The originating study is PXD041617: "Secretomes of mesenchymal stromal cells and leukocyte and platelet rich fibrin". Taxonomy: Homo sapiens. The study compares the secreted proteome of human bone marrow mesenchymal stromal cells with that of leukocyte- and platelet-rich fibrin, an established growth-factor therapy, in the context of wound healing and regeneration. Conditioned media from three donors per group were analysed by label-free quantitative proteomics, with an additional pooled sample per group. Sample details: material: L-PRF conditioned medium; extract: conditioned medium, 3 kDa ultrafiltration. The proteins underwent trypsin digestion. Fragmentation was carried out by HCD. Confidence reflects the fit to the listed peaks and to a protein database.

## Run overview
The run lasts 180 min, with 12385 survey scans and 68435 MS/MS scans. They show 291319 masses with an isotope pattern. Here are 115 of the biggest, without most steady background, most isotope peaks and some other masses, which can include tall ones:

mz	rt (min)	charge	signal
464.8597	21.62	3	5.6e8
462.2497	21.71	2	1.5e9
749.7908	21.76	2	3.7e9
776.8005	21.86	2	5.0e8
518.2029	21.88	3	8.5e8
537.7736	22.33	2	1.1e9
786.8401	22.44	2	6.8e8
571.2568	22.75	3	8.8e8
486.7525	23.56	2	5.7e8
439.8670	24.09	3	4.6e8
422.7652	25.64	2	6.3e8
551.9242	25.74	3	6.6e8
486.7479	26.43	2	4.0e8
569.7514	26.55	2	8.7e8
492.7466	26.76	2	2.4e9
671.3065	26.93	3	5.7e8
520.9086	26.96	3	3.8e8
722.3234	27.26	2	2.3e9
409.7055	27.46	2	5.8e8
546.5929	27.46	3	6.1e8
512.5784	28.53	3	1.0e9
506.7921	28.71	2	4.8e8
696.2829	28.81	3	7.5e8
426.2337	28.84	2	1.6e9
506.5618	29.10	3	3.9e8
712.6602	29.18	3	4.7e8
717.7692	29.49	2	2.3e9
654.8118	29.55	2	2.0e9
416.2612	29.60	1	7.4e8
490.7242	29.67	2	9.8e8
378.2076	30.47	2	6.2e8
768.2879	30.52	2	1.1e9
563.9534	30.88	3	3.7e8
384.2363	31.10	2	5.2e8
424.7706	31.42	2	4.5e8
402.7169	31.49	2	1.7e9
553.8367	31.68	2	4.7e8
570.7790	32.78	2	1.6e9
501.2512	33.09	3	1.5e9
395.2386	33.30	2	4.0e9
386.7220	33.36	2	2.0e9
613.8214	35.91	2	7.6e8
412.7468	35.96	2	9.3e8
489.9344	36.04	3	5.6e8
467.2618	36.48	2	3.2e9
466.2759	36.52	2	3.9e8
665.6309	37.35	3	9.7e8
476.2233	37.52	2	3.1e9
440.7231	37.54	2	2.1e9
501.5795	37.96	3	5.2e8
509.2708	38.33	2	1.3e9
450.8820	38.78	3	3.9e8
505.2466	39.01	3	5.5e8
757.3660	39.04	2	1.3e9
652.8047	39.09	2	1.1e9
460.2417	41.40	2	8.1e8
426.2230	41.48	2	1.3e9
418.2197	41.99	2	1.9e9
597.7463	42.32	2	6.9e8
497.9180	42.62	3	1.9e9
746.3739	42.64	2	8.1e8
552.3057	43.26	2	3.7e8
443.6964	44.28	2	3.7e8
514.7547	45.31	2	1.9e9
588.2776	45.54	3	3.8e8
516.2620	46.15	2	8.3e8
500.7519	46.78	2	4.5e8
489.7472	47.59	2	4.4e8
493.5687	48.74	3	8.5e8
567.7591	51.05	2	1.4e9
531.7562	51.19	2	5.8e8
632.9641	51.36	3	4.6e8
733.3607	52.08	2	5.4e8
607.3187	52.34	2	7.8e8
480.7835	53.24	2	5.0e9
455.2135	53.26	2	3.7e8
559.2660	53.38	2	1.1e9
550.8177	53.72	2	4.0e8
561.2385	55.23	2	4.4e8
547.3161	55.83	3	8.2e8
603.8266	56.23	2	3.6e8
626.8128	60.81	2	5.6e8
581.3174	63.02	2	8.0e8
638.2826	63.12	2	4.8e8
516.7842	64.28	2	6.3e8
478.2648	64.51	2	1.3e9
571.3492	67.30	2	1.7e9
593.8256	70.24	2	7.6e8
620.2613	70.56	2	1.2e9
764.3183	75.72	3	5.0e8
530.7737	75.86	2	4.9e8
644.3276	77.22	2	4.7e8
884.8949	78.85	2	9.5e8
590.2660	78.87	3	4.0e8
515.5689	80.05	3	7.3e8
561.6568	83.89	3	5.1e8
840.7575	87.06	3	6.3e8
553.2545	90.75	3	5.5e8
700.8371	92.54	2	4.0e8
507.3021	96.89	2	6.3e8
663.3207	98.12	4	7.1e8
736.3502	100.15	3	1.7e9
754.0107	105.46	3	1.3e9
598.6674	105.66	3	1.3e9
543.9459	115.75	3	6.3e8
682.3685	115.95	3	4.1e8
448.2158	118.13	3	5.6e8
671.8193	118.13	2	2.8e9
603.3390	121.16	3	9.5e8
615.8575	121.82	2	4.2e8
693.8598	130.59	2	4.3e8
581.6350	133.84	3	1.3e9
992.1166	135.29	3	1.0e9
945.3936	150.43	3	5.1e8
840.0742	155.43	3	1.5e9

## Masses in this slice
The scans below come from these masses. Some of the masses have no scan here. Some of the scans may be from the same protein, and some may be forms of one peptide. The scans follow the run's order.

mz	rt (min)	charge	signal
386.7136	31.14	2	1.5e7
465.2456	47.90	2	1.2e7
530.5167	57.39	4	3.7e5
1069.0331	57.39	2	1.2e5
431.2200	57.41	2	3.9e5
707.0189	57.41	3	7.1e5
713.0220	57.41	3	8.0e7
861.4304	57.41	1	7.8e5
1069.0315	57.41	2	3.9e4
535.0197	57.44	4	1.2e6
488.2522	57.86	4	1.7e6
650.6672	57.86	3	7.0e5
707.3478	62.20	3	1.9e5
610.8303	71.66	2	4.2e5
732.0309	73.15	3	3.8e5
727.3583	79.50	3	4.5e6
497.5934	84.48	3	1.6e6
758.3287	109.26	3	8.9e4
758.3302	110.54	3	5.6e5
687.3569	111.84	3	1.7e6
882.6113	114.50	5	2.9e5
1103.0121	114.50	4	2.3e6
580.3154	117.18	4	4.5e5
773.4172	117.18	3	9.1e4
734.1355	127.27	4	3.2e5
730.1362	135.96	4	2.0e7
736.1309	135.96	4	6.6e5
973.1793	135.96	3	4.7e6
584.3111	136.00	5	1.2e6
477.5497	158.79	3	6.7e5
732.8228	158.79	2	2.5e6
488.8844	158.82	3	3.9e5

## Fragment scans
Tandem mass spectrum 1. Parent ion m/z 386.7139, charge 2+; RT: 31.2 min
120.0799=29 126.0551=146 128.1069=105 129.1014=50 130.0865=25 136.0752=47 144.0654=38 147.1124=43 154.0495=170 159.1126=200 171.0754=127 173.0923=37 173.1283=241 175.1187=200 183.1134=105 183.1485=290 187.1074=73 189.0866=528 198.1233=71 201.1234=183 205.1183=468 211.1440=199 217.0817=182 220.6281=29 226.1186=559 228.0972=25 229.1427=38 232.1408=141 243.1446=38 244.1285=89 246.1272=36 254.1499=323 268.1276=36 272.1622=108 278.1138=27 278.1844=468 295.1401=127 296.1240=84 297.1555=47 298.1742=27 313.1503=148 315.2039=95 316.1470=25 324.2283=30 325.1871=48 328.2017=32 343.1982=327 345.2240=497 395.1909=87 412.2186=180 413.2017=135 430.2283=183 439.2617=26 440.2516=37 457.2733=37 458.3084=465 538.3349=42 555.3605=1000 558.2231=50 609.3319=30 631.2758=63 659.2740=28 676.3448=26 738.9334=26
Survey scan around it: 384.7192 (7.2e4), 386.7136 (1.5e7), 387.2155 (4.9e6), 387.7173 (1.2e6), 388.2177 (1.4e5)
Ion assignments: y2 +SV at 205.1183, y4 +PQ at 430.2283, b2 +VT at 201.1234, b3 +A at 272.1622, b4 +A at 343.1982, b5 +P at 440.2516, y2-H2O at 187.1074, y3-NH3 at 316.1470, y4-H2O at 412.2186, y4-NH3 at 413.2017, b2-H2O at 183.1134, b3-H2O at 254.1499, b4-H2O at 325.1871, a2 at 173.1283, a4 at 315.2039, int. TAA-H2O at 226.1186, int. TAA at 244.1285, int. PQS-H2O at 295.1401, int. APQ at 297.1555, int. PQS at 313.1503
Peptide: VTAAPQSV
Confidence: 95%

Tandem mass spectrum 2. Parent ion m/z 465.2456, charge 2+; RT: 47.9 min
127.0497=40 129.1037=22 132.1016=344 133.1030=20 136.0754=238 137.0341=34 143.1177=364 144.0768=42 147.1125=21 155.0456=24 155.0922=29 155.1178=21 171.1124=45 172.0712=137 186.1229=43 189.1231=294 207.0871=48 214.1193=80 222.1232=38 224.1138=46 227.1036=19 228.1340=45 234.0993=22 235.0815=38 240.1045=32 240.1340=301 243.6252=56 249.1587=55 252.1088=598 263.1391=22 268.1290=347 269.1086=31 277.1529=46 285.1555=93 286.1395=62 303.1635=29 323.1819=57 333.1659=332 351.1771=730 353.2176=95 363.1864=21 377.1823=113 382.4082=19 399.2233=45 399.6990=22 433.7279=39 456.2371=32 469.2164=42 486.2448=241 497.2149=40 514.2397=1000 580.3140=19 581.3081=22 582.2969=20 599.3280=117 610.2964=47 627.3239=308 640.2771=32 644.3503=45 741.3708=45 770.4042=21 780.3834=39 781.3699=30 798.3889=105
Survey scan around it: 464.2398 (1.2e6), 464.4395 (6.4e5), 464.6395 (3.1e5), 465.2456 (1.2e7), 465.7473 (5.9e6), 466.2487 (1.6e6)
Ion assignments: y1 +I at 132.1016, y2 +G at 189.1231, y3 +N at 303.1635, b2 +HN at 252.1088, b3 +V at 351.1771, b4 +Y at 514.2397, b5 +I at 627.3239, b6 +N at 741.3708, b7 +G at 798.3889, b7 2+ at 399.6990, y2-H2O at 171.1124, y3-H2O at 285.1555, y3-NH3 at 286.1395, y4-NH3 at 399.2233, b2-H2O at 234.0993, b2-NH3 at 235.0815, b3-H2O at 333.1659, b4-NH3 at 497.2149, b5-NH3 at 610.2964, b7-H2O at 780.3834, a2 at 224.1138, a3 at 323.1819, a4 at 486.2448, a5 at 599.3280, precursor-H2O 2+ at 456.2371, int. NG-CO at 144.0768, int. NG at 172.0712, int. NV-CO at 186.1229, int. NV at 214.1193, int. IN at 228.1340, int. YI-CO at 249.1587, int. VY at 263.1391, int. YI at 277.1529, int. NVY at 377.1823, Imm-Y at 136.0754, y1 13C at 133.1030
Peptide: HNVYINGI
Confidence: 99%

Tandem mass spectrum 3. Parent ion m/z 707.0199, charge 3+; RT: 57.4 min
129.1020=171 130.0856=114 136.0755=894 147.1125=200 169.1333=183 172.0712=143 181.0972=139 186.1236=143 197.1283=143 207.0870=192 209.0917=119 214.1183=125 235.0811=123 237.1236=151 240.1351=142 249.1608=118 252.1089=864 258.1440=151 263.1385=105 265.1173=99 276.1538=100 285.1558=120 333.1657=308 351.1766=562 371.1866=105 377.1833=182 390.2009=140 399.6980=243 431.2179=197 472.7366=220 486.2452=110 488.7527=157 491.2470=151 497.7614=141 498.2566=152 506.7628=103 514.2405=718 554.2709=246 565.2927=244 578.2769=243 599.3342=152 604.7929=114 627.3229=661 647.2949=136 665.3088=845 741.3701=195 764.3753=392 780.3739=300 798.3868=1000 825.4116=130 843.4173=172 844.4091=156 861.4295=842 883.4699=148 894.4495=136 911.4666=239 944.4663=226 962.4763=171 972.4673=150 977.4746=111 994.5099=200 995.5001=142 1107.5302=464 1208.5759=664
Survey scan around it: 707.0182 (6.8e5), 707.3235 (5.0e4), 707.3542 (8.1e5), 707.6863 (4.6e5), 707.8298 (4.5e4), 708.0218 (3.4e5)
Relative to scan 2, the neutral mass is about 1189.56 Da heavier. Shared peaks include scan 2's b2, b3, b4, b5, b6, b7 and b7 2+.
Ion assignments: y1 +K at 147.1125, y2 +E at 276.1538, y3 +N at 390.2009, y4 +T at 491.2470, y5 +S at 578.2769, y6 +S at 665.3088, y7 +V at 764.3753, y8 +P at 861.4295, y8 2+ at 431.2179, y9 +T[-18.0106] at 944.4663, y9 2+ at 472.7366, y10 +Y at 1107.5302, y10 2+ at 554.2709, y11 +T at 1208.5759, y11 2+ at 604.7929, b2 +HN at 252.1089, b3 +V at 351.1766, b4 +Y at 514.2405, b5 +I at 627.3229, b6 +N at 741.3701, b6 2+ at 371.1866, b7 +G at 798.3868, b7 2+ at 399.6980, b8 +I at 911.4666, b9 2+ +T at 506.7628, y1-H2O at 129.1020, y1-NH3 at 130.0856, y2-H2O at 258.1440, y4-H2O 2+ at 237.1236, y6-H2O at 647.2949, y8-H2O at 843.4173, y8-NH3 at 844.4091, b2-NH3 at 235.0811, b3-H2O at 333.1657, b7-H2O at 780.3739, b8-NH3 at 894.4495, b9-H2O at 994.5099, b9-NH3 at 995.5001, b9-H2O 2+ at 497.7614, a4 at 486.2452, int. PV-CO at 169.1333, int. NG at 172.0712, int. T[-18.0106]P at 181.0972, int. NV-CO at 186.1236, int. PV at 197.1283, int. NV at 214.1183, int. VY at 263.1385, int. TY at 265.1173, int. ING at 285.1558, int. NVY at 377.1833, Imm-Y at 136.0755
Peptide: HNVYINGITYT[-18.0106]PVSSTNEK
Confidence: 85%

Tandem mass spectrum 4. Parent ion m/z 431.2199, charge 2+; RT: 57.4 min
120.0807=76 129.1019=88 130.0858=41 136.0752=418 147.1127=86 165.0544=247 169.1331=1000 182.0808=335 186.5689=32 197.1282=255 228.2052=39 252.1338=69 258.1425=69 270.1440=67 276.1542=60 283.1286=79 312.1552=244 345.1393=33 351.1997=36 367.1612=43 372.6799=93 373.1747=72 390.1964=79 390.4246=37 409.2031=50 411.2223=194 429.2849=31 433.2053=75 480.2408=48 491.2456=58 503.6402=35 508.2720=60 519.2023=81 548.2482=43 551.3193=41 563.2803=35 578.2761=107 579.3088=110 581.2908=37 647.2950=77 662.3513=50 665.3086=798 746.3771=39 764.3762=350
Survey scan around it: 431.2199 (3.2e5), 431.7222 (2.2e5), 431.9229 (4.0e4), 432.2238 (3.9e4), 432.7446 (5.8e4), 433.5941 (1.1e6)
Relative to scan 3, this peptide measures about 1257.61 Da lighter. The two peak together, so the shorter may have broken off the longer in the ion source. The peaks in common include scan 3's y1, y2, y3, y4, y5, y6 and y7.
Ion assignments: y1 +K at 147.1127, y2 +E at 276.1542, y3 +N at 390.1964, y4 +T at 491.2456, y5 +S at 578.2761, y6 +S at 665.3086, y7 +V at 764.3762, b2 +PV at 197.1282, y1-H2O at 129.1019, y1-NH3 at 130.0858, y2-H2O at 258.1425, y3-NH3 at 373.1747, y6-H2O at 647.2950, a2 at 169.1331, int. TNE at 345.1393
Peptide: PVSSTNEK
Confidence: 99%

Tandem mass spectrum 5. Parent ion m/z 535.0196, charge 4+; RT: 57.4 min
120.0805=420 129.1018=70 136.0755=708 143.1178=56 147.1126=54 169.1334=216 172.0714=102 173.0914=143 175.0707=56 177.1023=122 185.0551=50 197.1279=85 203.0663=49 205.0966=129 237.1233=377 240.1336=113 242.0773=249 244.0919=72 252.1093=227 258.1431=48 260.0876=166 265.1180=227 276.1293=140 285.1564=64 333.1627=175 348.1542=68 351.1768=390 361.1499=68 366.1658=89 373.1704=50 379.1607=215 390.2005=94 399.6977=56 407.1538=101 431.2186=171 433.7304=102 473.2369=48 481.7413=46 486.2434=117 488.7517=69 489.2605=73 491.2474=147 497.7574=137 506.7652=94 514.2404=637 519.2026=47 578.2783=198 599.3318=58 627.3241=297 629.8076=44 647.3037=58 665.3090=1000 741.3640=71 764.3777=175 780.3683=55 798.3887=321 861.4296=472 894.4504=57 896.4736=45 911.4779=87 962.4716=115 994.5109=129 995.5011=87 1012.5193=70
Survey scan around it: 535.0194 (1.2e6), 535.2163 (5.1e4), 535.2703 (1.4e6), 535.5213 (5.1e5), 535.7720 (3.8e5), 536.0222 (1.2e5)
Against scan 3, this peptide measures about 18.01 Da heavier. The peaks in common include scan 3's y1, y3, y4, y5, y6, y7, y8 and y8 2+. Moved by the same mass, divided by the ion's charge: that scan's y9 to 962.4716, y9 2+ to 481.7413.
Ion assignments: y1 +K at 147.1126, y3 +NE at 390.2005, y4 +T at 491.2474, y5 +S at 578.2783, y6 +S at 665.3090, y7 +V at 764.3777, y8 +P at 861.4296, y8 2+ at 431.2186, y9 +T at 962.4716, y9 2+ at 481.7413, b2 +HN at 252.1093, b3 +V at 351.1768, b4 +Y at 514.2404, b5 +I at 627.3241, b6 +N at 741.3640, b7 +G at 798.3887, b7 2+ at 399.6977, b8 +I at 911.4779, b9 +T at 1012.5193, b9 2+ at 506.7652, y1-H2O at 129.1018, y2-H2O at 258.1431, y3-NH3 at 373.1704, y4-H2O at 473.2369, y4-H2O 2+ at 237.1233, y6-H2O at 647.3037, b8-NH3 at 894.4504, b9-H2O at 994.5109, b9-NH3 at 995.5011, b9-H2O 2+ at 497.7574, b11-H2O 2+ at 629.8076, a4 at 486.2434, a5 at 599.3318, int. PV-CO at 169.1334, int. NG at 172.0714, int. SS at 175.0707, int. PV at 197.1279, int. NE at 244.0919, int. TY at 265.1180, int. ING at 285.1564, int. TYT-H2O at 348.1542, int. TYT at 366.1658, Imm-Y at 136.0755
Peptide: HNVYINGITYTPVSSTNEK
Confidence: 99%

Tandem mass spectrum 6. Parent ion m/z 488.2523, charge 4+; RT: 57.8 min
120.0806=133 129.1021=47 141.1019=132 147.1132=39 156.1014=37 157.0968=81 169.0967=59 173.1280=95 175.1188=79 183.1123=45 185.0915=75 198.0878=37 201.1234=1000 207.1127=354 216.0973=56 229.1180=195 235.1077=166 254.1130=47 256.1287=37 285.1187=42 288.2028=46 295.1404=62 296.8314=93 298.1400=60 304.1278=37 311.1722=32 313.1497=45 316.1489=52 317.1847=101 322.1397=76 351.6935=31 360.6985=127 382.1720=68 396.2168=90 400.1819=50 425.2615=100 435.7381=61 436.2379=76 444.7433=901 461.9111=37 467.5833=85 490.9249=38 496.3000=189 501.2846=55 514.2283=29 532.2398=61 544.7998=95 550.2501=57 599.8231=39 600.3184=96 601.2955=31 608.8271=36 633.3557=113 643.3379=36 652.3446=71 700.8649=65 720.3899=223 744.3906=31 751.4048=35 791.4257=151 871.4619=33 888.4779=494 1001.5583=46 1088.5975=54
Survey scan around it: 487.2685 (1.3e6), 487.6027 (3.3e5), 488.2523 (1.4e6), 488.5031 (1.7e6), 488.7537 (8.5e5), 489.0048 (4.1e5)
Ion assignments: y1 +R at 175.1188, y2 +L at 288.2028, y3 +H at 425.2615, y4 +A at 496.3000, y5 +H at 633.3557, y5 2+ at 317.1847, y6 +S at 720.3899, y6 2+ at 360.6985, y7 +A at 791.4257, y7 2+ at 396.2168, y8 +P at 888.4779, y8 2+ at 444.7433, y8 3+ at 296.8314, y9 +L at 1001.5583, y9 2+ at 501.2846, y10 +S at 1088.5975, y10 2+ at 544.7998, y11 2+ +Q at 608.8271, y12 2+ +S at 652.3446, y13 3+ +P at 467.5833, y14 2+ +S at 744.3906, b2 +DL at 229.1180, b3 +S at 316.1489, b5 +FS at 550.2501, y6-H2O 2+ at 351.6935, y8-H2O 2+ at 435.7381, y11-H2O 2+ at 599.8231, y11-NH3 2+ at 600.3184, y12-H2O 2+ at 643.3379, b3-H2O at 298.1400, b5-H2O at 532.2398, a2 at 201.1234, int. PA-CO at 141.1019, int. SP-CO at 157.0968, int. PA at 169.0967, int. SP at 185.0915, int. SQ-H2O at 198.0878, int. SF-CO at 207.1127, int. SQ at 216.0973, int. SF at 235.1077, int. PAS at 256.1287, int. PSQ-H2O at 295.1404, int. SFS-H2O at 304.1278, int. PSQ at 313.1497, int. SFS at 322.1397, int. SPSQ at 400.1819, Imm-F at 120.0806
Peptide: DLSFSPSQSLPASHAHLR
Confidence: 99%

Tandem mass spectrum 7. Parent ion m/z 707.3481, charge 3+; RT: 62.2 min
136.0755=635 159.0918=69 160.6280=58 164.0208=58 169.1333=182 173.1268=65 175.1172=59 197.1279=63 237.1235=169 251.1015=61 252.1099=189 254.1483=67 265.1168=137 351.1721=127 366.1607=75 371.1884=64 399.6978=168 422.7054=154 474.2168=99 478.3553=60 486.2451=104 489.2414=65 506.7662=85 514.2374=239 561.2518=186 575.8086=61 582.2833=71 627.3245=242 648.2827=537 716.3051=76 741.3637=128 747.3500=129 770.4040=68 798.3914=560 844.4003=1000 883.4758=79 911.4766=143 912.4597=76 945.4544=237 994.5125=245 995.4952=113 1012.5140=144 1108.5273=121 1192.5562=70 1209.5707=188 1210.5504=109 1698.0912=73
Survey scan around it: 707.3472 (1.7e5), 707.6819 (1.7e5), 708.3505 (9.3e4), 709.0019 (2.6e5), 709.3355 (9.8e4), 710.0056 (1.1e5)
Compared with scan 5, this peptide measures about 17.03 Da lighter. The peaks in common include that scan's b4, b5, b6, b7, b7 2+, b8, b9 and b9 2+. Moved by the same mass: that scan's y4 to 474.2168, y5 to 561.2518, y6 to 648.2827, y7 to 747.3500, y8 to 844.4003.
Ion assignments: y4 at 474.2168, y5 +S at 561.2518, y6 +S at 648.2827, y7 +V at 747.3500, y8 +P at 844.4003, y8 2+ at 422.7054, y9 +T at 945.4544, y10 +Y at 1108.5273, y11 +T at 1209.5707, b2 +HN at 252.1099, b3 +V at 351.1721, b4 +Y at 514.2374, b5 +I at 627.3245, b6 +N at 741.3637, b6 2+ at 371.1884, b7 +G at 798.3914, b7 2+ at 399.6978, b8 +I at 911.4766, b9 +T at 1012.5140, b9 2+ at 506.7662, y11-NH3 at 1192.5562, b9-H2O at 994.5125, b9-NH3 at 995.4952, a4 at 486.2451, a8 at 883.4758, int. PV-CO at 169.1333, int. PV at 197.1279, int. TY-CO at 237.1235, int. TY at 265.1168, Imm-Y at 136.0755
Peptide: HNVYINGITYTPVSSTN[-17.0265]EK
Confidence: 70%

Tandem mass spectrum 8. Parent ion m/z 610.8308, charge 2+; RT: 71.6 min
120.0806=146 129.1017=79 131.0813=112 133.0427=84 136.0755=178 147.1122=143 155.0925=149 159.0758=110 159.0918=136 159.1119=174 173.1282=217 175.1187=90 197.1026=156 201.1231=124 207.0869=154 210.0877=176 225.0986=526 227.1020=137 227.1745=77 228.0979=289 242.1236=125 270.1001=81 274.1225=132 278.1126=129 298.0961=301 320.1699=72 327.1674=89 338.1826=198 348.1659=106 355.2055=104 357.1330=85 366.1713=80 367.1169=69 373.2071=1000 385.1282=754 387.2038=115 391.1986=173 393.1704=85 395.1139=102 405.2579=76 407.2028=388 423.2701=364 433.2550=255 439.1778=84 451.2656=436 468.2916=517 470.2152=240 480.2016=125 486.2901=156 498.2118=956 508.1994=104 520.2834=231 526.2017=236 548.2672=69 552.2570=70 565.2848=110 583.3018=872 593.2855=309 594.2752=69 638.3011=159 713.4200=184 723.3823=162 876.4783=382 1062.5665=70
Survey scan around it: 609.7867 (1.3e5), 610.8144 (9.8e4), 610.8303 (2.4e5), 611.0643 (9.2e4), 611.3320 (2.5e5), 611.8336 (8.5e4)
Ion assignments: y1 +K at 147.1122, y3 +PE at 373.2071, y4 +L at 486.2901, y6 +NL at 713.4200, y7 +Y at 876.4783, b2 +AS at 159.0758, y1-H2O at 129.1017, b3-H2O at 228.0979, b4-H2O at 327.1674, a2 at 131.0813, Imm-Y at 136.0755
Peptide: ASSVYNLLPEK
Confidence: 99%

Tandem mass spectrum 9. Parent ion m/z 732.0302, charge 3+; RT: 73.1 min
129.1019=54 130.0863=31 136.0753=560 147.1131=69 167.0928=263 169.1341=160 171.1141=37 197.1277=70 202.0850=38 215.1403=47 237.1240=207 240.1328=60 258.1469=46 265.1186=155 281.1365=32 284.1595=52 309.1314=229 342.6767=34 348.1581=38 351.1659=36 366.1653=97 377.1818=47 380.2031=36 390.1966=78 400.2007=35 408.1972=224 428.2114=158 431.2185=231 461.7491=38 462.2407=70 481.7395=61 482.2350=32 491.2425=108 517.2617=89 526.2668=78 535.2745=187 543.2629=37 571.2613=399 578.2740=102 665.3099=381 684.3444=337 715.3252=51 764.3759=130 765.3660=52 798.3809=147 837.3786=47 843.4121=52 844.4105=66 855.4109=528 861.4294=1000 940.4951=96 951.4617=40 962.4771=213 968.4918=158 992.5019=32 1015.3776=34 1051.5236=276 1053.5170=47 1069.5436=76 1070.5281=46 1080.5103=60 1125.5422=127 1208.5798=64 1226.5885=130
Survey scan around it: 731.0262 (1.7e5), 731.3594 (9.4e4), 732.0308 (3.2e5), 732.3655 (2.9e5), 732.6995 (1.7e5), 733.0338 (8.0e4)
Ion assignments: y1 +K at 147.1131, y3 +NE at 390.1966, y4 +T at 491.2425, y5 +S at 578.2740, y6 +S at 665.3099, y7 +V at 764.3759, y8 +P at 861.4294, y8 2+ at 431.2185, y9 +T at 962.4771, y9 2+ at 481.7395, y10 +Y at 1125.5422, y11 +T at 1226.5885, b2 +H[+57.0215]N at 309.1314, b3 +V at 408.1972, b4 +Y at 571.2613, b5 +I at 684.3444, b5 2+ at 342.6767, b6 +N at 798.3809, b7 +G at 855.4109, b7 2+ at 428.2114, b8 +I at 968.4918, b9 +T at 1069.5436, b9 2+ at 535.2745, y1-H2O at 129.1019, y1-NH3 at 130.0863, y2-H2O at 258.1469, y4-H2O 2+ at 237.1240, y8-H2O at 843.4121, y8-NH3 at 844.4105, y11-H2O at 1208.5798, b8-NH3 at 951.4617, b9-H2O at 1051.5236, b9-H2O 2+ at 526.2668, a1 at 167.0928, a2 at 281.1365, a3 at 380.2031, a4 at 543.2629, a8 at 940.4951, int. PV-CO at 169.1341, int. GI at 171.1141, int. PV at 197.1277, int. IT at 215.1403, int. TY at 265.1186, int. PVS at 284.1595, int. TYT at 366.1653, int. NVY at 377.1818, Imm-Y at 136.0753
Peptide: H[+57.0215]NVYINGITYTPVSSTNEK
Confidence: 50%
Lower-ranked matches: [+57.0215]-HNVYINGITYTPVSSTNEK 25%

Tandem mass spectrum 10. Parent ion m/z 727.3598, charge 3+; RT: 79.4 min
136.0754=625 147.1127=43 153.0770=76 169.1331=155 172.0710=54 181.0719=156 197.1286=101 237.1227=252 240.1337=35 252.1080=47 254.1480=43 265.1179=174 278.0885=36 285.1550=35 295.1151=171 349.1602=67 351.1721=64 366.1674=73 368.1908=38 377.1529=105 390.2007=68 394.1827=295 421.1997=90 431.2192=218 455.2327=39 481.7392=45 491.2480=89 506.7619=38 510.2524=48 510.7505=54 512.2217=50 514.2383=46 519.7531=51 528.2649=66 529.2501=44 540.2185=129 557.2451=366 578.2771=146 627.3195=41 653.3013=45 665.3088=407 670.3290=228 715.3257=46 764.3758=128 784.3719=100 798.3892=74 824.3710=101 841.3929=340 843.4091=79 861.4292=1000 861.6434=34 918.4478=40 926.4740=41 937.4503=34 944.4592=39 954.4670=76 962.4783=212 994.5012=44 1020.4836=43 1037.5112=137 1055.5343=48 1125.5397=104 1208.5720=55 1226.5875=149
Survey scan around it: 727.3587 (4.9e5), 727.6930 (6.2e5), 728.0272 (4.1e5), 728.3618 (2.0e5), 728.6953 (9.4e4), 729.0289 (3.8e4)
Relative to scan 5, the neutral mass is about 43.01 Da heavier. Shared peaks include scan 5's y4, y5, y6, y7, y8, y8 2+, y9 and y9 2+. Shifted by that mass: scan 5's b2 to 295.1151, b3 to 394.1827, b4 to 557.2451, b5 to 670.3290, b6 to 784.3719.
Ion assignments: y1 +K at 147.1127, y3 +NE at 390.2007, y4 +T at 491.2480, y5 +S at 578.2771, y6 +S at 665.3088, y7 +V at 764.3758, y8 +P at 861.4292, y8 2+ at 431.2192, y9 +T at 962.4783, y9 2+ at 481.7392, y10 +Y at 1125.5397, y11 +T at 1226.5875, b1 +[+43.0058]-H at 181.0719, b2 +N at 295.1151, b3 +V at 394.1827, b4 +Y at 557.2451, b5 +I at 670.3290, b6 +N at 784.3719, b7 +G at 841.3929, b7 2+ at 421.1997, b9 +IT at 1055.5343, b9 2+ at 528.2649, y4-H2O 2+ at 237.1227, y9-H2O at 944.4592, y11-H2O at 1208.5720, b2-NH3 at 278.0885, b3-NH3 at 377.1529, b4-NH3 at 540.2185, b5-NH3 at 653.3013, b7-NH3 at 824.3710, b8-NH3 at 937.4503, b9-H2O at 1037.5112, b9-NH3 2+ at 519.7531, a1 at 153.0770, a4 at 529.2501, int. PV-CO at 169.1331, int. NG at 172.0710, int. PV at 197.1286, int. TY at 265.1179, int. ING at 285.1550, int. TYT at 366.1674, Imm-Y at 136.0754
Peptide: [+43.0058]-HNVYINGITYTPVSSTNEK
Confidence: 85%

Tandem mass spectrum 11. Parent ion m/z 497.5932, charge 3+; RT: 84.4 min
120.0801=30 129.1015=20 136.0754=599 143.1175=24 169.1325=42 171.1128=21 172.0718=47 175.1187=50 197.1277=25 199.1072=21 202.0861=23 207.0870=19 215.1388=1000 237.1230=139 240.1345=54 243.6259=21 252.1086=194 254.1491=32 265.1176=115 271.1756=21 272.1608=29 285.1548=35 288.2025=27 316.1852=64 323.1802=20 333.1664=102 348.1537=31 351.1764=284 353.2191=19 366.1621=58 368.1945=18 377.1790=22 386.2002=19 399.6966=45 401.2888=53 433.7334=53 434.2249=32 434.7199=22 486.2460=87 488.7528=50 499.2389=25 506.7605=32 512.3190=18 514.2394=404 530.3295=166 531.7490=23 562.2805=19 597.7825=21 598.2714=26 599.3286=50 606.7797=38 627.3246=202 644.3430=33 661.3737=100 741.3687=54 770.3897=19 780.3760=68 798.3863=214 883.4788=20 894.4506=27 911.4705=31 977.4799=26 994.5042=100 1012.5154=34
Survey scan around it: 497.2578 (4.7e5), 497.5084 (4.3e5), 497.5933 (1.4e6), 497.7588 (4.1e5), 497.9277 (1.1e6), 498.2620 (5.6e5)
Compared with scan 2, the neutral mass is about 561.28 Da heavier. Shared peaks include that scan's b2, b3, b4, b5, b6, b7 and b7 2+.
Ion assignments: y2 +PV at 215.1388, y3 +T at 316.1852, b2 +HN at 252.1086, b3 +V at 351.1764, b4 +Y at 514.2394, b5 +I at 627.3246, b6 +N at 741.3687, b7 +G at 798.3863, b7 2+ at 399.6966, b8 +I at 911.4705, b9 +T at 1012.5154, b9 2+ at 506.7605, y2-H2O at 197.1277, y5-H2O at 562.2805, b3-H2O at 333.1664, b7-H2O at 780.3760, b8-NH3 at 894.4506, b9-H2O at 994.5042, a3 at 323.1802, a4 at 486.2460, a5 at 599.3286, a7 at 770.3897, a8 at 883.4788, int. GI-CO at 143.1175, int. GI at 171.1128, int. NG at 172.0718, int. TP at 199.1072, int. TY-CO at 237.1230, int. GIT-H2O at 254.1491, int. TY at 265.1176, int. GIT at 272.1608, int. ING at 285.1548, int. TYT-H2O at 348.1537, int. TYT at 366.1621, int. NVY at 377.1790, int. NGIT at 386.2002, Imm-Y at 136.0754
Peptide: HNVYINGITYTPV
Confidence: 99%

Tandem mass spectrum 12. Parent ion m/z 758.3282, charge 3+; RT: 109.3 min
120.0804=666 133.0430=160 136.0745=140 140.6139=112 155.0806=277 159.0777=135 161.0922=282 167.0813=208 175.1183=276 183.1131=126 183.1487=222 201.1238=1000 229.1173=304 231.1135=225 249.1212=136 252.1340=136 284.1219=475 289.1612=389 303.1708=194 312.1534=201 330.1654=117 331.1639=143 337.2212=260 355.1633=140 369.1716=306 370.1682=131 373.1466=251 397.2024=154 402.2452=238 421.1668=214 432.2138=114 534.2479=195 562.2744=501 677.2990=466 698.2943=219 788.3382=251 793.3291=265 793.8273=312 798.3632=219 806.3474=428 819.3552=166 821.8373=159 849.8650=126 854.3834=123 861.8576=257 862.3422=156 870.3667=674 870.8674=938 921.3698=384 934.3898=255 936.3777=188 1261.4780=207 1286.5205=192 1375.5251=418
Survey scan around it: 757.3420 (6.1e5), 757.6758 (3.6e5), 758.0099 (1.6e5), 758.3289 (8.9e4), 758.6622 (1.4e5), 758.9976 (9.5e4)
Ion assignments: y1 +R at 175.1183, y2 +N at 289.1612, y3 +I at 402.2452, y4 +C[+57.0215] at 562.2744, y5 +D at 677.2990, y6 +E at 806.3474, y10 at 1261.4780, y11 +N at 1375.5251, y13 2+ +PL at 793.3291, y14 2+ +G at 821.8373, y15 2+ +P at 870.3667, b2 +DL at 229.1173, b3 +T at 330.1654, b5 +GF at 534.2479, y6-H2O at 788.3382, y15-NH3 2+ at 861.8576, b3-H2O at 312.1534, b4-H2O at 369.1716, a2 at 201.1238, int. PG at 155.0806, int. TG at 159.0777, int. PGP at 252.1340, Imm-F at 120.0804, Imm-C(cam) at 133.0430, y13 2+ 13C at 793.8273, y15 2+ 13C at 870.8674
Peptide: DLTGFPGPLNDQDN[-17.0265]EDC[+57.0215]INR
Confidence: 40%
Lower-ranked matches: DLTGFPGPLNDQ[-17.0265]DNEDC[+57.0215]INR 25%; DLTGFPGPLN[-17.0265]DQDNEDC[+57.0215]INR 10%

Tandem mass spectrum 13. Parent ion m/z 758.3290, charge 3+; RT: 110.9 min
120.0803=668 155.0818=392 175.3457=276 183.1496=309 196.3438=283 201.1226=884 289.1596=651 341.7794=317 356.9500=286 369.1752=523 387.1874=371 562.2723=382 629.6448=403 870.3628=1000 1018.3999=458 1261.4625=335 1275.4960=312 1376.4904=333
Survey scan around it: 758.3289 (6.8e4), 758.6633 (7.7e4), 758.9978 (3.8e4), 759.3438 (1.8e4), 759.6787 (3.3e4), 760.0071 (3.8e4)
Ion assignments: y2 +NR at 289.1596, y4 +C[+57.0215]I at 562.2723, y10 at 1261.4625, y15 2+ at 870.3628, b4 at 387.1874, b4-H2O at 369.1752, a2 at 201.1226, int. PG at 155.0818, Imm-F at 120.0803
Peptide: DLTGFPGPLNDQDN[-17.0265]EDC[+57.0215]INR
Confidence: 35%

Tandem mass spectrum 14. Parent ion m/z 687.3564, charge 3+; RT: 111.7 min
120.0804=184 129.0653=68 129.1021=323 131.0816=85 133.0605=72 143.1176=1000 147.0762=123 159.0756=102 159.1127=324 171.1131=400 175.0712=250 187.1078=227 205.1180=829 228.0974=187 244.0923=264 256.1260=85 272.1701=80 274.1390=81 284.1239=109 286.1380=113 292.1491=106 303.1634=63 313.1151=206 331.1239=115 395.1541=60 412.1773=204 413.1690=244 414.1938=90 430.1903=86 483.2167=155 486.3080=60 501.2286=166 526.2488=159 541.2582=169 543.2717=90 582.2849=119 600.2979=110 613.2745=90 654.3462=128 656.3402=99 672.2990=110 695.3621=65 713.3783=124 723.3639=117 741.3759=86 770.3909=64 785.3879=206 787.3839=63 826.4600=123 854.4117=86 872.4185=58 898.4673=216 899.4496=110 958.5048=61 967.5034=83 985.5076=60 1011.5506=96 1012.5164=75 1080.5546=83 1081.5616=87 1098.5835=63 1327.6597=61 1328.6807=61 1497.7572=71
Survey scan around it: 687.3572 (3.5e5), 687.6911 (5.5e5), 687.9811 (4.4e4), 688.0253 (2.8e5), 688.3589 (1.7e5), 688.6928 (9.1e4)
Ion assignments: y2 +SV at 205.1180, y3 +S at 292.1491, b2 +AV at 171.1131, b3 +D at 286.1380, b4 +Q at 414.1938, b5 +S at 501.2286, b6 +V at 600.2979, b7 +L at 713.3783, b8 +L at 826.4600, b14 at 1497.7572, y2-H2O at 187.1078, y3-H2O at 274.1390, y11-H2O 2+ at 543.2717, b5-H2O at 483.2167, b6-H2O at 582.2849, b7-H2O at 695.3621, a2 at 143.1176, int. SA-CO at 131.0816, int. SS-CO at 147.0762, int. SA at 159.0756, int. SS at 175.0712, int. DQ at 244.0923, int. PDA at 284.1239, int. DQS-H2O at 313.1151, int. DQS at 331.1239, int. VDQS at 430.1903, int. LLMK at 486.3080, int. PDAEL at 526.2488
Peptide: AVDQSVLLMKPDAELSASSV
Confidence: 99%

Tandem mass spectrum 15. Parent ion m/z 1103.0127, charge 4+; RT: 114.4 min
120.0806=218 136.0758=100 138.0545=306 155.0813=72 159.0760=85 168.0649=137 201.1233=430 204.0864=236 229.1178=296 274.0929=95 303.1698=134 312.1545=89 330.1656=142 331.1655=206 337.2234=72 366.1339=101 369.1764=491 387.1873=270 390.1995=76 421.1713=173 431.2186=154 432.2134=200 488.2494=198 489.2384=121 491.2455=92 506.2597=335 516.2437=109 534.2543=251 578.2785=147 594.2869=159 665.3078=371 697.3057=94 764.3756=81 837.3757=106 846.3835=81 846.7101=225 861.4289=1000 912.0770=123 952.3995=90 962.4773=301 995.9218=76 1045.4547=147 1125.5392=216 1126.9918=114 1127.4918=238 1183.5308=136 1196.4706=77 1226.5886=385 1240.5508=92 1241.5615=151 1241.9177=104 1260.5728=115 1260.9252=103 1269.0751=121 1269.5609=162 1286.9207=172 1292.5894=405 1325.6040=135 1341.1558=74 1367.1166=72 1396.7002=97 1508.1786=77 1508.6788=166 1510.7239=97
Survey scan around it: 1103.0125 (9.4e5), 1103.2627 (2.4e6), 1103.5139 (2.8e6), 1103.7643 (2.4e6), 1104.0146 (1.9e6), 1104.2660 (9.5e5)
Ion assignments: y3 +NEK at 390.1995, y4 +T at 491.2455, y5 +S at 578.2785, y6 +S at 665.3078, y7 +V at 764.3756, y8 +P at 861.4289, y8 2+ at 431.2186, y9 +T at 962.4773, y10 +Y at 1125.5392, y11 +T at 1226.5886, y13 +GI at 1396.7002, y14 +N at 1510.7239, y23 2+ at 1341.1558, y34 3+ at 1292.5894, b2 +DL at 229.1178, b3 +T at 330.1656, b4 +G at 387.1873, b5 +F at 534.2543, b31 3+ at 1183.5308, b3-H2O at 312.1545, b4-H2O at 369.1764, b5-H2O at 516.2437, b20-H2O 2+ at 1127.4918, a2 at 201.1233, a5 at 506.2597, int. PG at 155.0813, int. TG at 159.0760, int. PGPLND at 594.2869, Imm-F at 120.0806, Imm-Y at 136.0758
Peptide: DLTGFPGPLNDQDNEDC[+57.0215]INRHN[+0.9840]VYINGITYTPVSSTNEK
Confidence: 25%
Lower-ranked matches: DLTGFPGPLNDQDNEDC[+57.0215]INRHNVYIN[+0.9840]GITYTPVSSTNEK 25%; DLTGFPGPLNDQDNEDC[+57.0215]IN[+0.9840]RHNVYINGITYTPVSSTNEK 25%

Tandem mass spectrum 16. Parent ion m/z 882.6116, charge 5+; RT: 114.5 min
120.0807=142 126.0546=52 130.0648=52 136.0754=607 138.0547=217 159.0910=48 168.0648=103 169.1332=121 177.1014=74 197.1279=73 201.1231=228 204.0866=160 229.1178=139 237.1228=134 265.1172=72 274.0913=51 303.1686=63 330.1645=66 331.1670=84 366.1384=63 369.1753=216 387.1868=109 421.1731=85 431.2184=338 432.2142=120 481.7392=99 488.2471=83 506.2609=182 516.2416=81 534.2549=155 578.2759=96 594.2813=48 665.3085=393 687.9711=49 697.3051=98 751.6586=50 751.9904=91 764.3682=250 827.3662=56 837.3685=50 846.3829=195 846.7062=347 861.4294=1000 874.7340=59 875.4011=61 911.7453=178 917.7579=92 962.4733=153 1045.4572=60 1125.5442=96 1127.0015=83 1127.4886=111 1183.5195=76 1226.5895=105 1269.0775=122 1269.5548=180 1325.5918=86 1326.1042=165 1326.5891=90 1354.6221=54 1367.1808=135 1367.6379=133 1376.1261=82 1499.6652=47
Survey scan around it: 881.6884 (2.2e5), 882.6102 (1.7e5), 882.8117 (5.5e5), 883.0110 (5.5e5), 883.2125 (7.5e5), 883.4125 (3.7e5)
Ion assignments: y5 at 578.2759, y6 +S at 665.3085, y7 +V at 764.3682, y8 +P at 861.4294, y8 2+ at 431.2184, y9 +T at 962.4733, y9 2+ at 481.7392, y10 +Y at 1125.5442, y11 +T at 1226.5895, b2 +DL at 229.1178, b3 +T at 330.1645, b4 +G at 387.1868, b5 +F at 534.2549, b23 3+ at 874.7340, y4-H2O 2+ at 237.1228, b4-H2O at 369.1753, b5-H2O at 516.2416, b20-H2O 2+ at 1127.4886, a2 at 201.1231, a5 at 506.2609, int. PV-CO at 169.1332, int. PV at 197.1279, int. TY at 265.1172, Imm-F at 120.0807, Imm-Y at 136.0754
Peptide: DLTGFPGPLNDQDNEDC[+57.0215]INRHNVYIN[+0.9840]GITYTPVSSTNEK
Confidence: 45%
Lower-ranked matches: DLTGFPGPLNDQDNEDC[+57.0215]INRHN[+0.9840]VYINGITYTPVSSTNEK 10%; DLTGFPGPLN[+0.9840]DQDNEDC[+57.0215]INRHNVYINGITYTPVSSTNEK 10%; DLTGFPGPLNDQDN[+0.9840]EDC[+57.0215]INRHNVYINGITYTPVSSTNEK 10%

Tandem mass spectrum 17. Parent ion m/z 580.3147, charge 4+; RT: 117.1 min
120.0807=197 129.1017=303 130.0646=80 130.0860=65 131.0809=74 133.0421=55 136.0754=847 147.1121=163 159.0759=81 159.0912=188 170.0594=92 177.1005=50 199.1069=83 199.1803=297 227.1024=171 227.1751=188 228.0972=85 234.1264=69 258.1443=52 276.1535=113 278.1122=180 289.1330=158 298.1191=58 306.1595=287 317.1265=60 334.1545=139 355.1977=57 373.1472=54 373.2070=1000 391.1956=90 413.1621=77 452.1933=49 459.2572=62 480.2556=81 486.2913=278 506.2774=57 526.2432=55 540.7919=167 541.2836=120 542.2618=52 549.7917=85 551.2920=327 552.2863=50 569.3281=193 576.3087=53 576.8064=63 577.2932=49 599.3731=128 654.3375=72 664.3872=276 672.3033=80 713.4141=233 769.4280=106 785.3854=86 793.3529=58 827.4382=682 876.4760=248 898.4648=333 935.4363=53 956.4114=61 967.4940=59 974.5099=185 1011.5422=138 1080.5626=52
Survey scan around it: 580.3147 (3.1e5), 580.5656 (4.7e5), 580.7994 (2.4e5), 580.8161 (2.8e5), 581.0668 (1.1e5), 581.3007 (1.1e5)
Against scan 8, this peptide measures about 1097.58 Da heavier. The peaks in common include that scan's y1, y3, y4, y6 and y7.
Ion assignments: y1 +K at 147.1121, y2 +E at 276.1535, y3 +P at 373.2070, y4 +L at 486.2913, y5 +L at 599.3731, y6 +N at 713.4141, y7 +Y at 876.4760, y12 2+ at 654.3375, b2 +LL at 227.1751, b7 at 769.4280, b8 +E at 898.4648, b9 +L at 1011.5422, b9 2+ at 506.2774, b10 2+ +S at 549.7917, y1-H2O at 129.1017, y1-NH3 at 130.0860, y2-H2O at 258.1443, y3-H2O at 355.1977, b10-H2O at 1080.5626, b10-H2O 2+ at 540.7919, b10-NH3 2+ at 541.2836, b11-H2O 2+ at 576.3087, b11-NH3 2+ at 576.8064, a2 at 199.1803, int. SA-CO at 131.0809, int. SA at 159.0759, int. PE-CO at 199.1069, int. PE at 227.1024, int. YN at 278.1122, int. YNL at 391.1956, int. PDAE at 413.1621, Imm-Y at 136.0754
Peptide: LLMKPDAELSASSVYNLLPEK
Confidence: 99%

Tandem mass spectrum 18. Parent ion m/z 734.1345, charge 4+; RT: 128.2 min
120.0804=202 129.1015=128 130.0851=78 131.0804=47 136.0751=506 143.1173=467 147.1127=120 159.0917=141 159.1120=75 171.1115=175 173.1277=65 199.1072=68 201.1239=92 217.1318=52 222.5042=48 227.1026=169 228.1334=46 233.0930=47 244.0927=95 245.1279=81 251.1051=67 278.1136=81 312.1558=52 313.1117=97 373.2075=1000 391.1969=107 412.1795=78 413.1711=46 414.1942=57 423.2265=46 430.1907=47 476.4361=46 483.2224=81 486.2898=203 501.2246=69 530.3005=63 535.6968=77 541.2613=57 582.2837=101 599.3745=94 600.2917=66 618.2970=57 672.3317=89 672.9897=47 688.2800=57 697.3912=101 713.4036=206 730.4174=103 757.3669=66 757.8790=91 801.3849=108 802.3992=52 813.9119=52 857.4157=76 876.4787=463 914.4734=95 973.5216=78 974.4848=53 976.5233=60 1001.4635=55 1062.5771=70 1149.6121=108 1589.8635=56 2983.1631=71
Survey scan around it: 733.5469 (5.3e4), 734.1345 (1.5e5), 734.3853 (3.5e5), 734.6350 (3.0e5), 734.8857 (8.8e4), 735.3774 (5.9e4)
Compared with scan 17, the neutral mass is about 615.28 Da heavier. Shared peaks include that scan's y1, y3, y4, y5, y6 and y7. Moved by the same mass, divided by the ion's charge: that scan's b9 2+ to 813.9119 (b15 2+ here).
Ion assignments: y1 +K at 147.1127, y3 +PE at 373.2075, y4 +L at 486.2898, y5 +L at 599.3745, y6 +N at 713.4036, y7 +Y at 876.4787, y9 +SV at 1062.5771, y10 +S at 1149.6121, b2 +AV at 171.1115, b4 +DQ at 414.1942, b5 +S at 501.2246, b6 +V at 600.2917, b9 +LLM[+15.9949] at 973.5216, b14 2+ at 757.3669, b15 2+ +L at 813.9119, y1-H2O at 129.1015, y1-NH3 at 130.0851, y15-NH3 2+ at 802.3992, b5-H2O at 483.2224, b6-H2O at 582.2837, a2 at 143.1173, int. LS-CO at 173.1277, int. PE-CO at 199.1072, int. LS at 201.1239, int. PE at 227.1026, int. NL at 228.1334, int. DQ at 244.0927, int. YN at 278.1136, int. YNL at 391.1969, int. VDQS at 430.1907, Imm-Y at 136.0751
Peptide: AVDQSVLLM[+15.9949]KPDAELSASSVYNLLPEK
Confidence: 99%

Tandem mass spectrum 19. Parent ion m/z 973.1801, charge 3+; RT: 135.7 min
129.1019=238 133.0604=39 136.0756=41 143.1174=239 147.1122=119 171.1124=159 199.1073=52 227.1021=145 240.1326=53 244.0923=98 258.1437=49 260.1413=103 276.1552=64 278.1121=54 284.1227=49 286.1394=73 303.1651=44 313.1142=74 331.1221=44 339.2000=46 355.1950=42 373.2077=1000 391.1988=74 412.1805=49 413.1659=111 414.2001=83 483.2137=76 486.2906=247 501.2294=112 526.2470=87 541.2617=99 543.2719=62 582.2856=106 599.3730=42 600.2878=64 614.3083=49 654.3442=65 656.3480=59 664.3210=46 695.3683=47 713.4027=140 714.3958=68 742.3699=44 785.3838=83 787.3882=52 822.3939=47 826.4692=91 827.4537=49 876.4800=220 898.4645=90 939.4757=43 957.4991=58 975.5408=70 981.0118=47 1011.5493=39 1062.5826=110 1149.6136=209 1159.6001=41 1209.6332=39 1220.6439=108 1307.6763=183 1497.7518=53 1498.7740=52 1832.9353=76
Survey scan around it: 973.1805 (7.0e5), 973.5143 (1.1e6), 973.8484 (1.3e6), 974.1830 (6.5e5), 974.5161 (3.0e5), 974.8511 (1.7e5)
Relative to scan 18, the neutral mass is about 15.99 Da lighter. Shared peaks include scan 18's b6, y1, y3, y4, y5, y7, y9 and y10.
Ion assignments: y1 +K at 147.1122, y2 +E at 276.1552, y3 +P at 373.2077, y4 +L at 486.2906, y5 +L at 599.3730, y7 +YN at 876.4800, y8 +V at 975.5408, y9 +S at 1062.5826, y10 +S at 1149.6136, y11 +A at 1220.6439, y12 +S at 1307.6763, y12 2+ at 654.3442, y17 at 1832.9353, y18 2+ +K at 981.0118, y21 2+ +LLM at 1159.6001, b2 +AV at 171.1124, b3 +D at 286.1394, b4 +Q at 414.2001, b5 +S at 501.2294, b6 +V at 600.2878, b8 +LL at 826.4692, b9 +M at 957.4991, b14 at 1497.7518, y1-H2O at 129.1019, y3-H2O at 355.1950, b5-H2O at 483.2137, b6-H2O at 582.2856, b7-H2O at 695.3683, a2 at 143.1174, a3 at 258.1437, int. PE-CO at 199.1073, int. PE at 227.1021, int. DQ at 244.0923, int. MK at 260.1413, int. YN at 278.1121, int. PDA at 284.1227, int. DQS-H2O at 313.1142, int. DQS at 331.1221, int. YNL at 391.1988, int. PDAE at 413.1659, int. PDAEL at 526.2470, Imm-Y at 136.0756
Peptide: AVDQSVLLMKPDAELSASSVYNLLPEK
Confidence: 99%

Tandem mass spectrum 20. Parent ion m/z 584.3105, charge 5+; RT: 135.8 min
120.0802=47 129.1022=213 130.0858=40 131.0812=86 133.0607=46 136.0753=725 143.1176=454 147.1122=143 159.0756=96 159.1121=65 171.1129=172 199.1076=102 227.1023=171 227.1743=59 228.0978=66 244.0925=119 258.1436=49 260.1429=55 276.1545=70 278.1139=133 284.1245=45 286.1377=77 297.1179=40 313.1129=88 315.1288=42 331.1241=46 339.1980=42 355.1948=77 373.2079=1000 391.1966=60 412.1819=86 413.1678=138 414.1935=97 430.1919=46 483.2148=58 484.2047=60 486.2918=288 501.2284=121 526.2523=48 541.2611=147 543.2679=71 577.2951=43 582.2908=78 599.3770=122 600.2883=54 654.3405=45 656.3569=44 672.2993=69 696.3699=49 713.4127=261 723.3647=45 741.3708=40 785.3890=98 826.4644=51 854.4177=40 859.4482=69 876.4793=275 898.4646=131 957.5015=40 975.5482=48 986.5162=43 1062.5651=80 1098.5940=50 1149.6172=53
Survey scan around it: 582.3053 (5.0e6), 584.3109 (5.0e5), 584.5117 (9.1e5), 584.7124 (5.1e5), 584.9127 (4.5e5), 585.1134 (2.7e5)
Same neutral mass as scan 19, in a different charge state and at about the same time. Recurring here: scan 19's y3, y4, y5, y7, y8, y9, y10 and y12 2+.
Ion assignments: y1 +K at 147.1122, y2 +E at 276.1545, y3 +P at 373.2079, y4 +L at 486.2918, y5 +L at 599.3770, y6 +N at 713.4127, y7 +Y at 876.4793, y8 +V at 975.5482, y9 +S at 1062.5651, y10 +S at 1149.6172, y12 2+ +SA at 654.3405, b2 +AV at 171.1129, b3 +D at 286.1377, b4 +Q at 414.1935, b5 +S at 501.2284, b6 +V at 600.2883, b8 +LL at 826.4644, b9 +M at 957.5015, y1-H2O at 129.1022, y1-NH3 at 130.0858, y3-H2O at 355.1948, y7-NH3 at 859.4482, b5-H2O at 483.2148, b5-NH3 at 484.2047, b6-H2O at 582.2908, a2 at 143.1176, a3 at 258.1436, int. SA-CO at 131.0812, int. SA at 159.0756, int. PE-CO at 199.1076, int. PE at 227.1023, int. LL at 227.1743, int. DQ at 244.0925, int. MK at 260.1429, int. YN at 278.1139, int. PDA at 284.1245, int. DQS-H2O at 313.1129, int. DQS at 331.1241, int. YNL at 391.1966, int. PDAE at 413.1678, int. VDQS at 430.1919, int. PDAEL at 526.2523, Imm-Y at 136.0753
Peptide: AVDQSVLLMKPDAELSASSVYNLLPEK
Confidence: 99%

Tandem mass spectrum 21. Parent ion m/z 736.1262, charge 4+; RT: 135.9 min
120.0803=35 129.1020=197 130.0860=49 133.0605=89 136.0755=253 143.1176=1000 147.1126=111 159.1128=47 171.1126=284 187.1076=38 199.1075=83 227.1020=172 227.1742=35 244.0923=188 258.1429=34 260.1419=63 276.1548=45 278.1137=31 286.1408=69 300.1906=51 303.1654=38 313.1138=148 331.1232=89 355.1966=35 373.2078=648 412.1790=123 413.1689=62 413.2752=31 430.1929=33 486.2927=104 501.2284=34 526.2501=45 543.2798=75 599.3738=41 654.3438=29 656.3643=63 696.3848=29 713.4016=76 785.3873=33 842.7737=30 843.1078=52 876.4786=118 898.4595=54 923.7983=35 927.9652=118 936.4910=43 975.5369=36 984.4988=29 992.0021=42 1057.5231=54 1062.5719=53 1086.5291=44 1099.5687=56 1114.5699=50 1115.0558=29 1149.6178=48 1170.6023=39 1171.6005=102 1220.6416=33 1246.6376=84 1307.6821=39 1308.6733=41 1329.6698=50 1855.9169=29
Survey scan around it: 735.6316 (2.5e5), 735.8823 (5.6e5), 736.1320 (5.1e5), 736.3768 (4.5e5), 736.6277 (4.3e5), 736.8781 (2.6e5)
Relative to scan 19, this peptide measures about 23.96 Da heavier. The peaks in common include scan 19's y5, y7, y8, y9, y10, y11, y12 and y12 2+. Shifted by that mass, divided by the ion's charge: scan 19's y21 2+ to 1171.6005.
Ion assignments: y1 +K at 147.1126, y2 +E at 276.1548, y3 +P at 373.2078, y3 2+ at 187.1076, y4 +L at 486.2927, y5 +L at 599.3738, y5 2+ at 300.1906, y7 +YN at 876.4786, y8 +V at 975.5369, y9 +S at 1062.5719, y10 +S at 1149.6178, y11 +A at 1220.6416, y12 +S at 1307.6821, y12 2+ at 654.3438, y21 2+ at 1171.6005, b2 +AV at 171.1126, b3 +D at 286.1408, b5 +QS at 501.2284, y1-H2O at 129.1020, y1-NH3 at 130.0860, y3-H2O at 355.1966, y6-NH3 at 696.3848, a2 at 143.1176, a3 at 258.1429, int. PE-CO at 199.1075, int. PE at 227.1020, int. LL at 227.1742, int. DQ at 244.0923, int. MK at 260.1419, int. YN at 278.1137, int. DQS-H2O at 313.1138, int. DQS at 331.1232, int. SVLL at 413.2752, int. VDQS at 430.1929, Imm-Y at 136.0755
Peptide: AVDQSVLLMKPDAELSASSVYNLLPEK, carrying an aluminium ion in place of three protons (+23.958 Da) at an undetermined site
Confidence: 90%

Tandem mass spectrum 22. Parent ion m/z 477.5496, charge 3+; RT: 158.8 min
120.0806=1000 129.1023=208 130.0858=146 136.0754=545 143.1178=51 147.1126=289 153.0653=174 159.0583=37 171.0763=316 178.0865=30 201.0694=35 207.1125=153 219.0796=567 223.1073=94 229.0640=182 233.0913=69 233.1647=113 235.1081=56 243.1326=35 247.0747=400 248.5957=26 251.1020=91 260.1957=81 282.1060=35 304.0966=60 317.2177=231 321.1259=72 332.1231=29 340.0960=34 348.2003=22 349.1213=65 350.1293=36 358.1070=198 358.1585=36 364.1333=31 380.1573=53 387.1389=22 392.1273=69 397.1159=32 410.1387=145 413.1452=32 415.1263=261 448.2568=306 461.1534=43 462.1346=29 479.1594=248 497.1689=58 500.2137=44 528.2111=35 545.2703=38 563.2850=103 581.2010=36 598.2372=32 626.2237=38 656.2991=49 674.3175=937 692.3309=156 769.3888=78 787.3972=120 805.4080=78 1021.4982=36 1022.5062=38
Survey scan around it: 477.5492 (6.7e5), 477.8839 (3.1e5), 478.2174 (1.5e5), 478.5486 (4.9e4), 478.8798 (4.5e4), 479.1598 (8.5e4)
Ion assignments: y1 +K at 147.1126, y2 +L at 260.1957, y3 +G at 317.2177, y4 +M at 448.2568, y5 +D at 563.2850, y6 +E[-18.0106] at 674.3175, y7 +L at 787.3972, y9 +SF at 1021.4982, b2 +DM at 247.0747, b3 +Y at 410.1387, b4 +S at 497.1689, y1-H2O at 129.1023, y1-NH3 at 130.0858, y5-H2O at 545.2703, y6-H2O at 656.2991, y7-H2O at 769.3888, b2-H2O at 229.0640, b3-H2O at 392.1273, b4-H2O at 479.1594, b5-H2O at 626.2237, a2 at 219.0796, int. SF-CO at 207.1125, int. YS-CO at 223.1073, int. YS-H2O at 233.0913, int. SF at 235.1081, int. YS at 251.1020, int. DMG at 304.0966, int. E[-18.0106]DM-H2O at 340.0960, int. E[-18.0106]DM at 358.1070, int. E[-18.0106]DMG at 415.1263, Imm-F at 120.0806, Imm-Y at 136.0754, y9 13C at 1022.5062
Peptide: DMYSFLE[-18.0106]DMGLK
Confidence: 80%
Lower-ranked matches: DMYSFLED[-18.0106]MGLK 5%

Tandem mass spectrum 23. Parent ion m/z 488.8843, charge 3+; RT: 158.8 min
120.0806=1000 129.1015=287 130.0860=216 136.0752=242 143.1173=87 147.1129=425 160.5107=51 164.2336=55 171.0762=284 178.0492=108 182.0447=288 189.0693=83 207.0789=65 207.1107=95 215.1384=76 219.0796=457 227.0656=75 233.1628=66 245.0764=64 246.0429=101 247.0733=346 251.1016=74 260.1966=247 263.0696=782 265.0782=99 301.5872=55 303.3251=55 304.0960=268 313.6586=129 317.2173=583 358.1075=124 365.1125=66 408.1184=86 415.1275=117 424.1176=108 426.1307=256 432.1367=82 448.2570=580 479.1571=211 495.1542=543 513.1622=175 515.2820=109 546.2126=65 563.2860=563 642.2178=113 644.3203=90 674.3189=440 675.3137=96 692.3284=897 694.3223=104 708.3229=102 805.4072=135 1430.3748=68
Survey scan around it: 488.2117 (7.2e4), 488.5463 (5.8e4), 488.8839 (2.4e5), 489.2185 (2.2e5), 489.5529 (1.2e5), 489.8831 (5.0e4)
Ion assignments: y1 +K at 147.1129, y2 +L at 260.1966, y3 +G at 317.2173, y4 +M at 448.2570, y5 +D at 563.2860, y6 +E at 692.3284, y7 +L at 805.4072, y11 2+ at 675.3137, b2 +DM[+15.9949] at 263.0696, b3 +Y at 426.1307, b4 +S at 513.1622, y1-H2O at 129.1015, y1-NH3 at 130.0860, y6-H2O at 674.3189, b3-H2O at 408.1184, b4-H2O at 495.1542, b5-H2O at 642.2178, int. MG at 189.0693, int. DM-CO at 219.0796, int. ED-H2O at 227.0656, int. ED at 245.0764, int. DM at 247.0733, int. YS at 251.1016, int. DMG at 304.0960, Imm-F at 120.0806, Imm-Y at 136.0752
Peptide: DM[+15.9949]YSFLEDMGLK
Confidence: 99%

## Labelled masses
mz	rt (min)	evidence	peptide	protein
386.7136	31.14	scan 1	VTAAPQSV	A2M
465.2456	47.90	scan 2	HNVYINGI	A2M
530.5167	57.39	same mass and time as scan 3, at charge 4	HNVYINGITYT[-18.0106]PVSSTNEK	A2M
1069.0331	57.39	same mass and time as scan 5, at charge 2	HNVYINGITYTPVSSTNEK	A2M
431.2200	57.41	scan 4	PVSSTNEK	A2M
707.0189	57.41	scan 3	HNVYINGITYT[-18.0106]PVSSTNEK	A2M
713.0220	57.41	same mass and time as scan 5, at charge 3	HNVYINGITYTPVSSTNEK	A2M
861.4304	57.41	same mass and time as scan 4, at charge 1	PVSSTNEK	A2M
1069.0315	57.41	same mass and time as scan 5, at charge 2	HNVYINGITYTPVSSTNEK	A2M
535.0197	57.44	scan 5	HNVYINGITYTPVSSTNEK	A2M
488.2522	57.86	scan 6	DLSFSPSQSLPASHAHLR	A2M
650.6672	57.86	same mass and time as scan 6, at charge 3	DLSFSPSQSLPASHAHLR	A2M
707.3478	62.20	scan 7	HNVYINGITYTPVSSTN[-17.0265]EK (uncertain)	A2M, if the peptide is right
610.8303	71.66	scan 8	ASSVYNLLPEK	A2M
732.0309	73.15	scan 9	H[+57.0215]NVYINGITYTPVSSTNEK (only a guess)	A2M, if the peptide is right
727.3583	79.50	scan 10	[+43.0058]-HNVYINGITYTPVSSTNEK	A2M
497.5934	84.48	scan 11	HNVYINGITYTPV	A2M
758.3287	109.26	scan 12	DLTGFPGPLNDQDN[-17.0265]EDC[+57.0215]INR (only a guess)	A2M, if the peptide is right
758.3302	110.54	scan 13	DLTGFPGPLNDQDN[-17.0265]EDC[+57.0215]INR (only a guess)	A2M, if the peptide is right
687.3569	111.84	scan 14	AVDQSVLLMKPDAELSASSV	A2M
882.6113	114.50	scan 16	DLTGFPGPLNDQDNEDC[+57.0215]INRHNVYIN[+0.9840]GITYTPVSSTNEK (only a guess)	A2M, if the peptide is right
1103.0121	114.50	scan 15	DLTGFPGPLNDQDNEDC[+57.0215]INRHN[+0.9840]VYINGITYTPVSSTNEK (only a guess)	A2M, if the peptide is right
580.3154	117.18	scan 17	LLMKPDAELSASSVYNLLPEK	A2M
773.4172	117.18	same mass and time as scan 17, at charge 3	LLMKPDAELSASSVYNLLPEK	A2M
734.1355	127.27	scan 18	AVDQSVLLM[+15.9949]KPDAELSASSVYNLLPEK	A2M
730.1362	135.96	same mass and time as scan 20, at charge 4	AVDQSVLLMKPDAELSASSVYNLLPEK	A2M
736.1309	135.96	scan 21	AVDQSVLLMKPDAELSASSVYNLLPEK plus an aluminium ion in place of three protons (+23.958 Da), site not determined	A2M
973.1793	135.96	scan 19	AVDQSVLLMKPDAELSASSVYNLLPEK	A2M
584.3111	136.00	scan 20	AVDQSVLLMKPDAELSASSVYNLLPEK	A2M
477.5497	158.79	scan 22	DMYSFLE[-18.0106]DMGLK (site uncertain)	A2M
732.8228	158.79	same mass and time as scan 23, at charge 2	DM[+15.9949]YSFLEDMGLK	A2M
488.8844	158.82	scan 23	DM[+15.9949]YSFLEDMGLK	A2M

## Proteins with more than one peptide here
- Scans 1, 2, 3, 4, 5, 6, 8, 10, 11, 14, 17, 18, 19, 20, 21, 22 and 23: 11 peptides of Alpha-2-macroglobulin (A2M, P01023). These scans cover residues 569-594, 599-625 and 646-676 of its 1474 residues. Scans 7, 9, 12, 13, 15 and 16 may belong here too.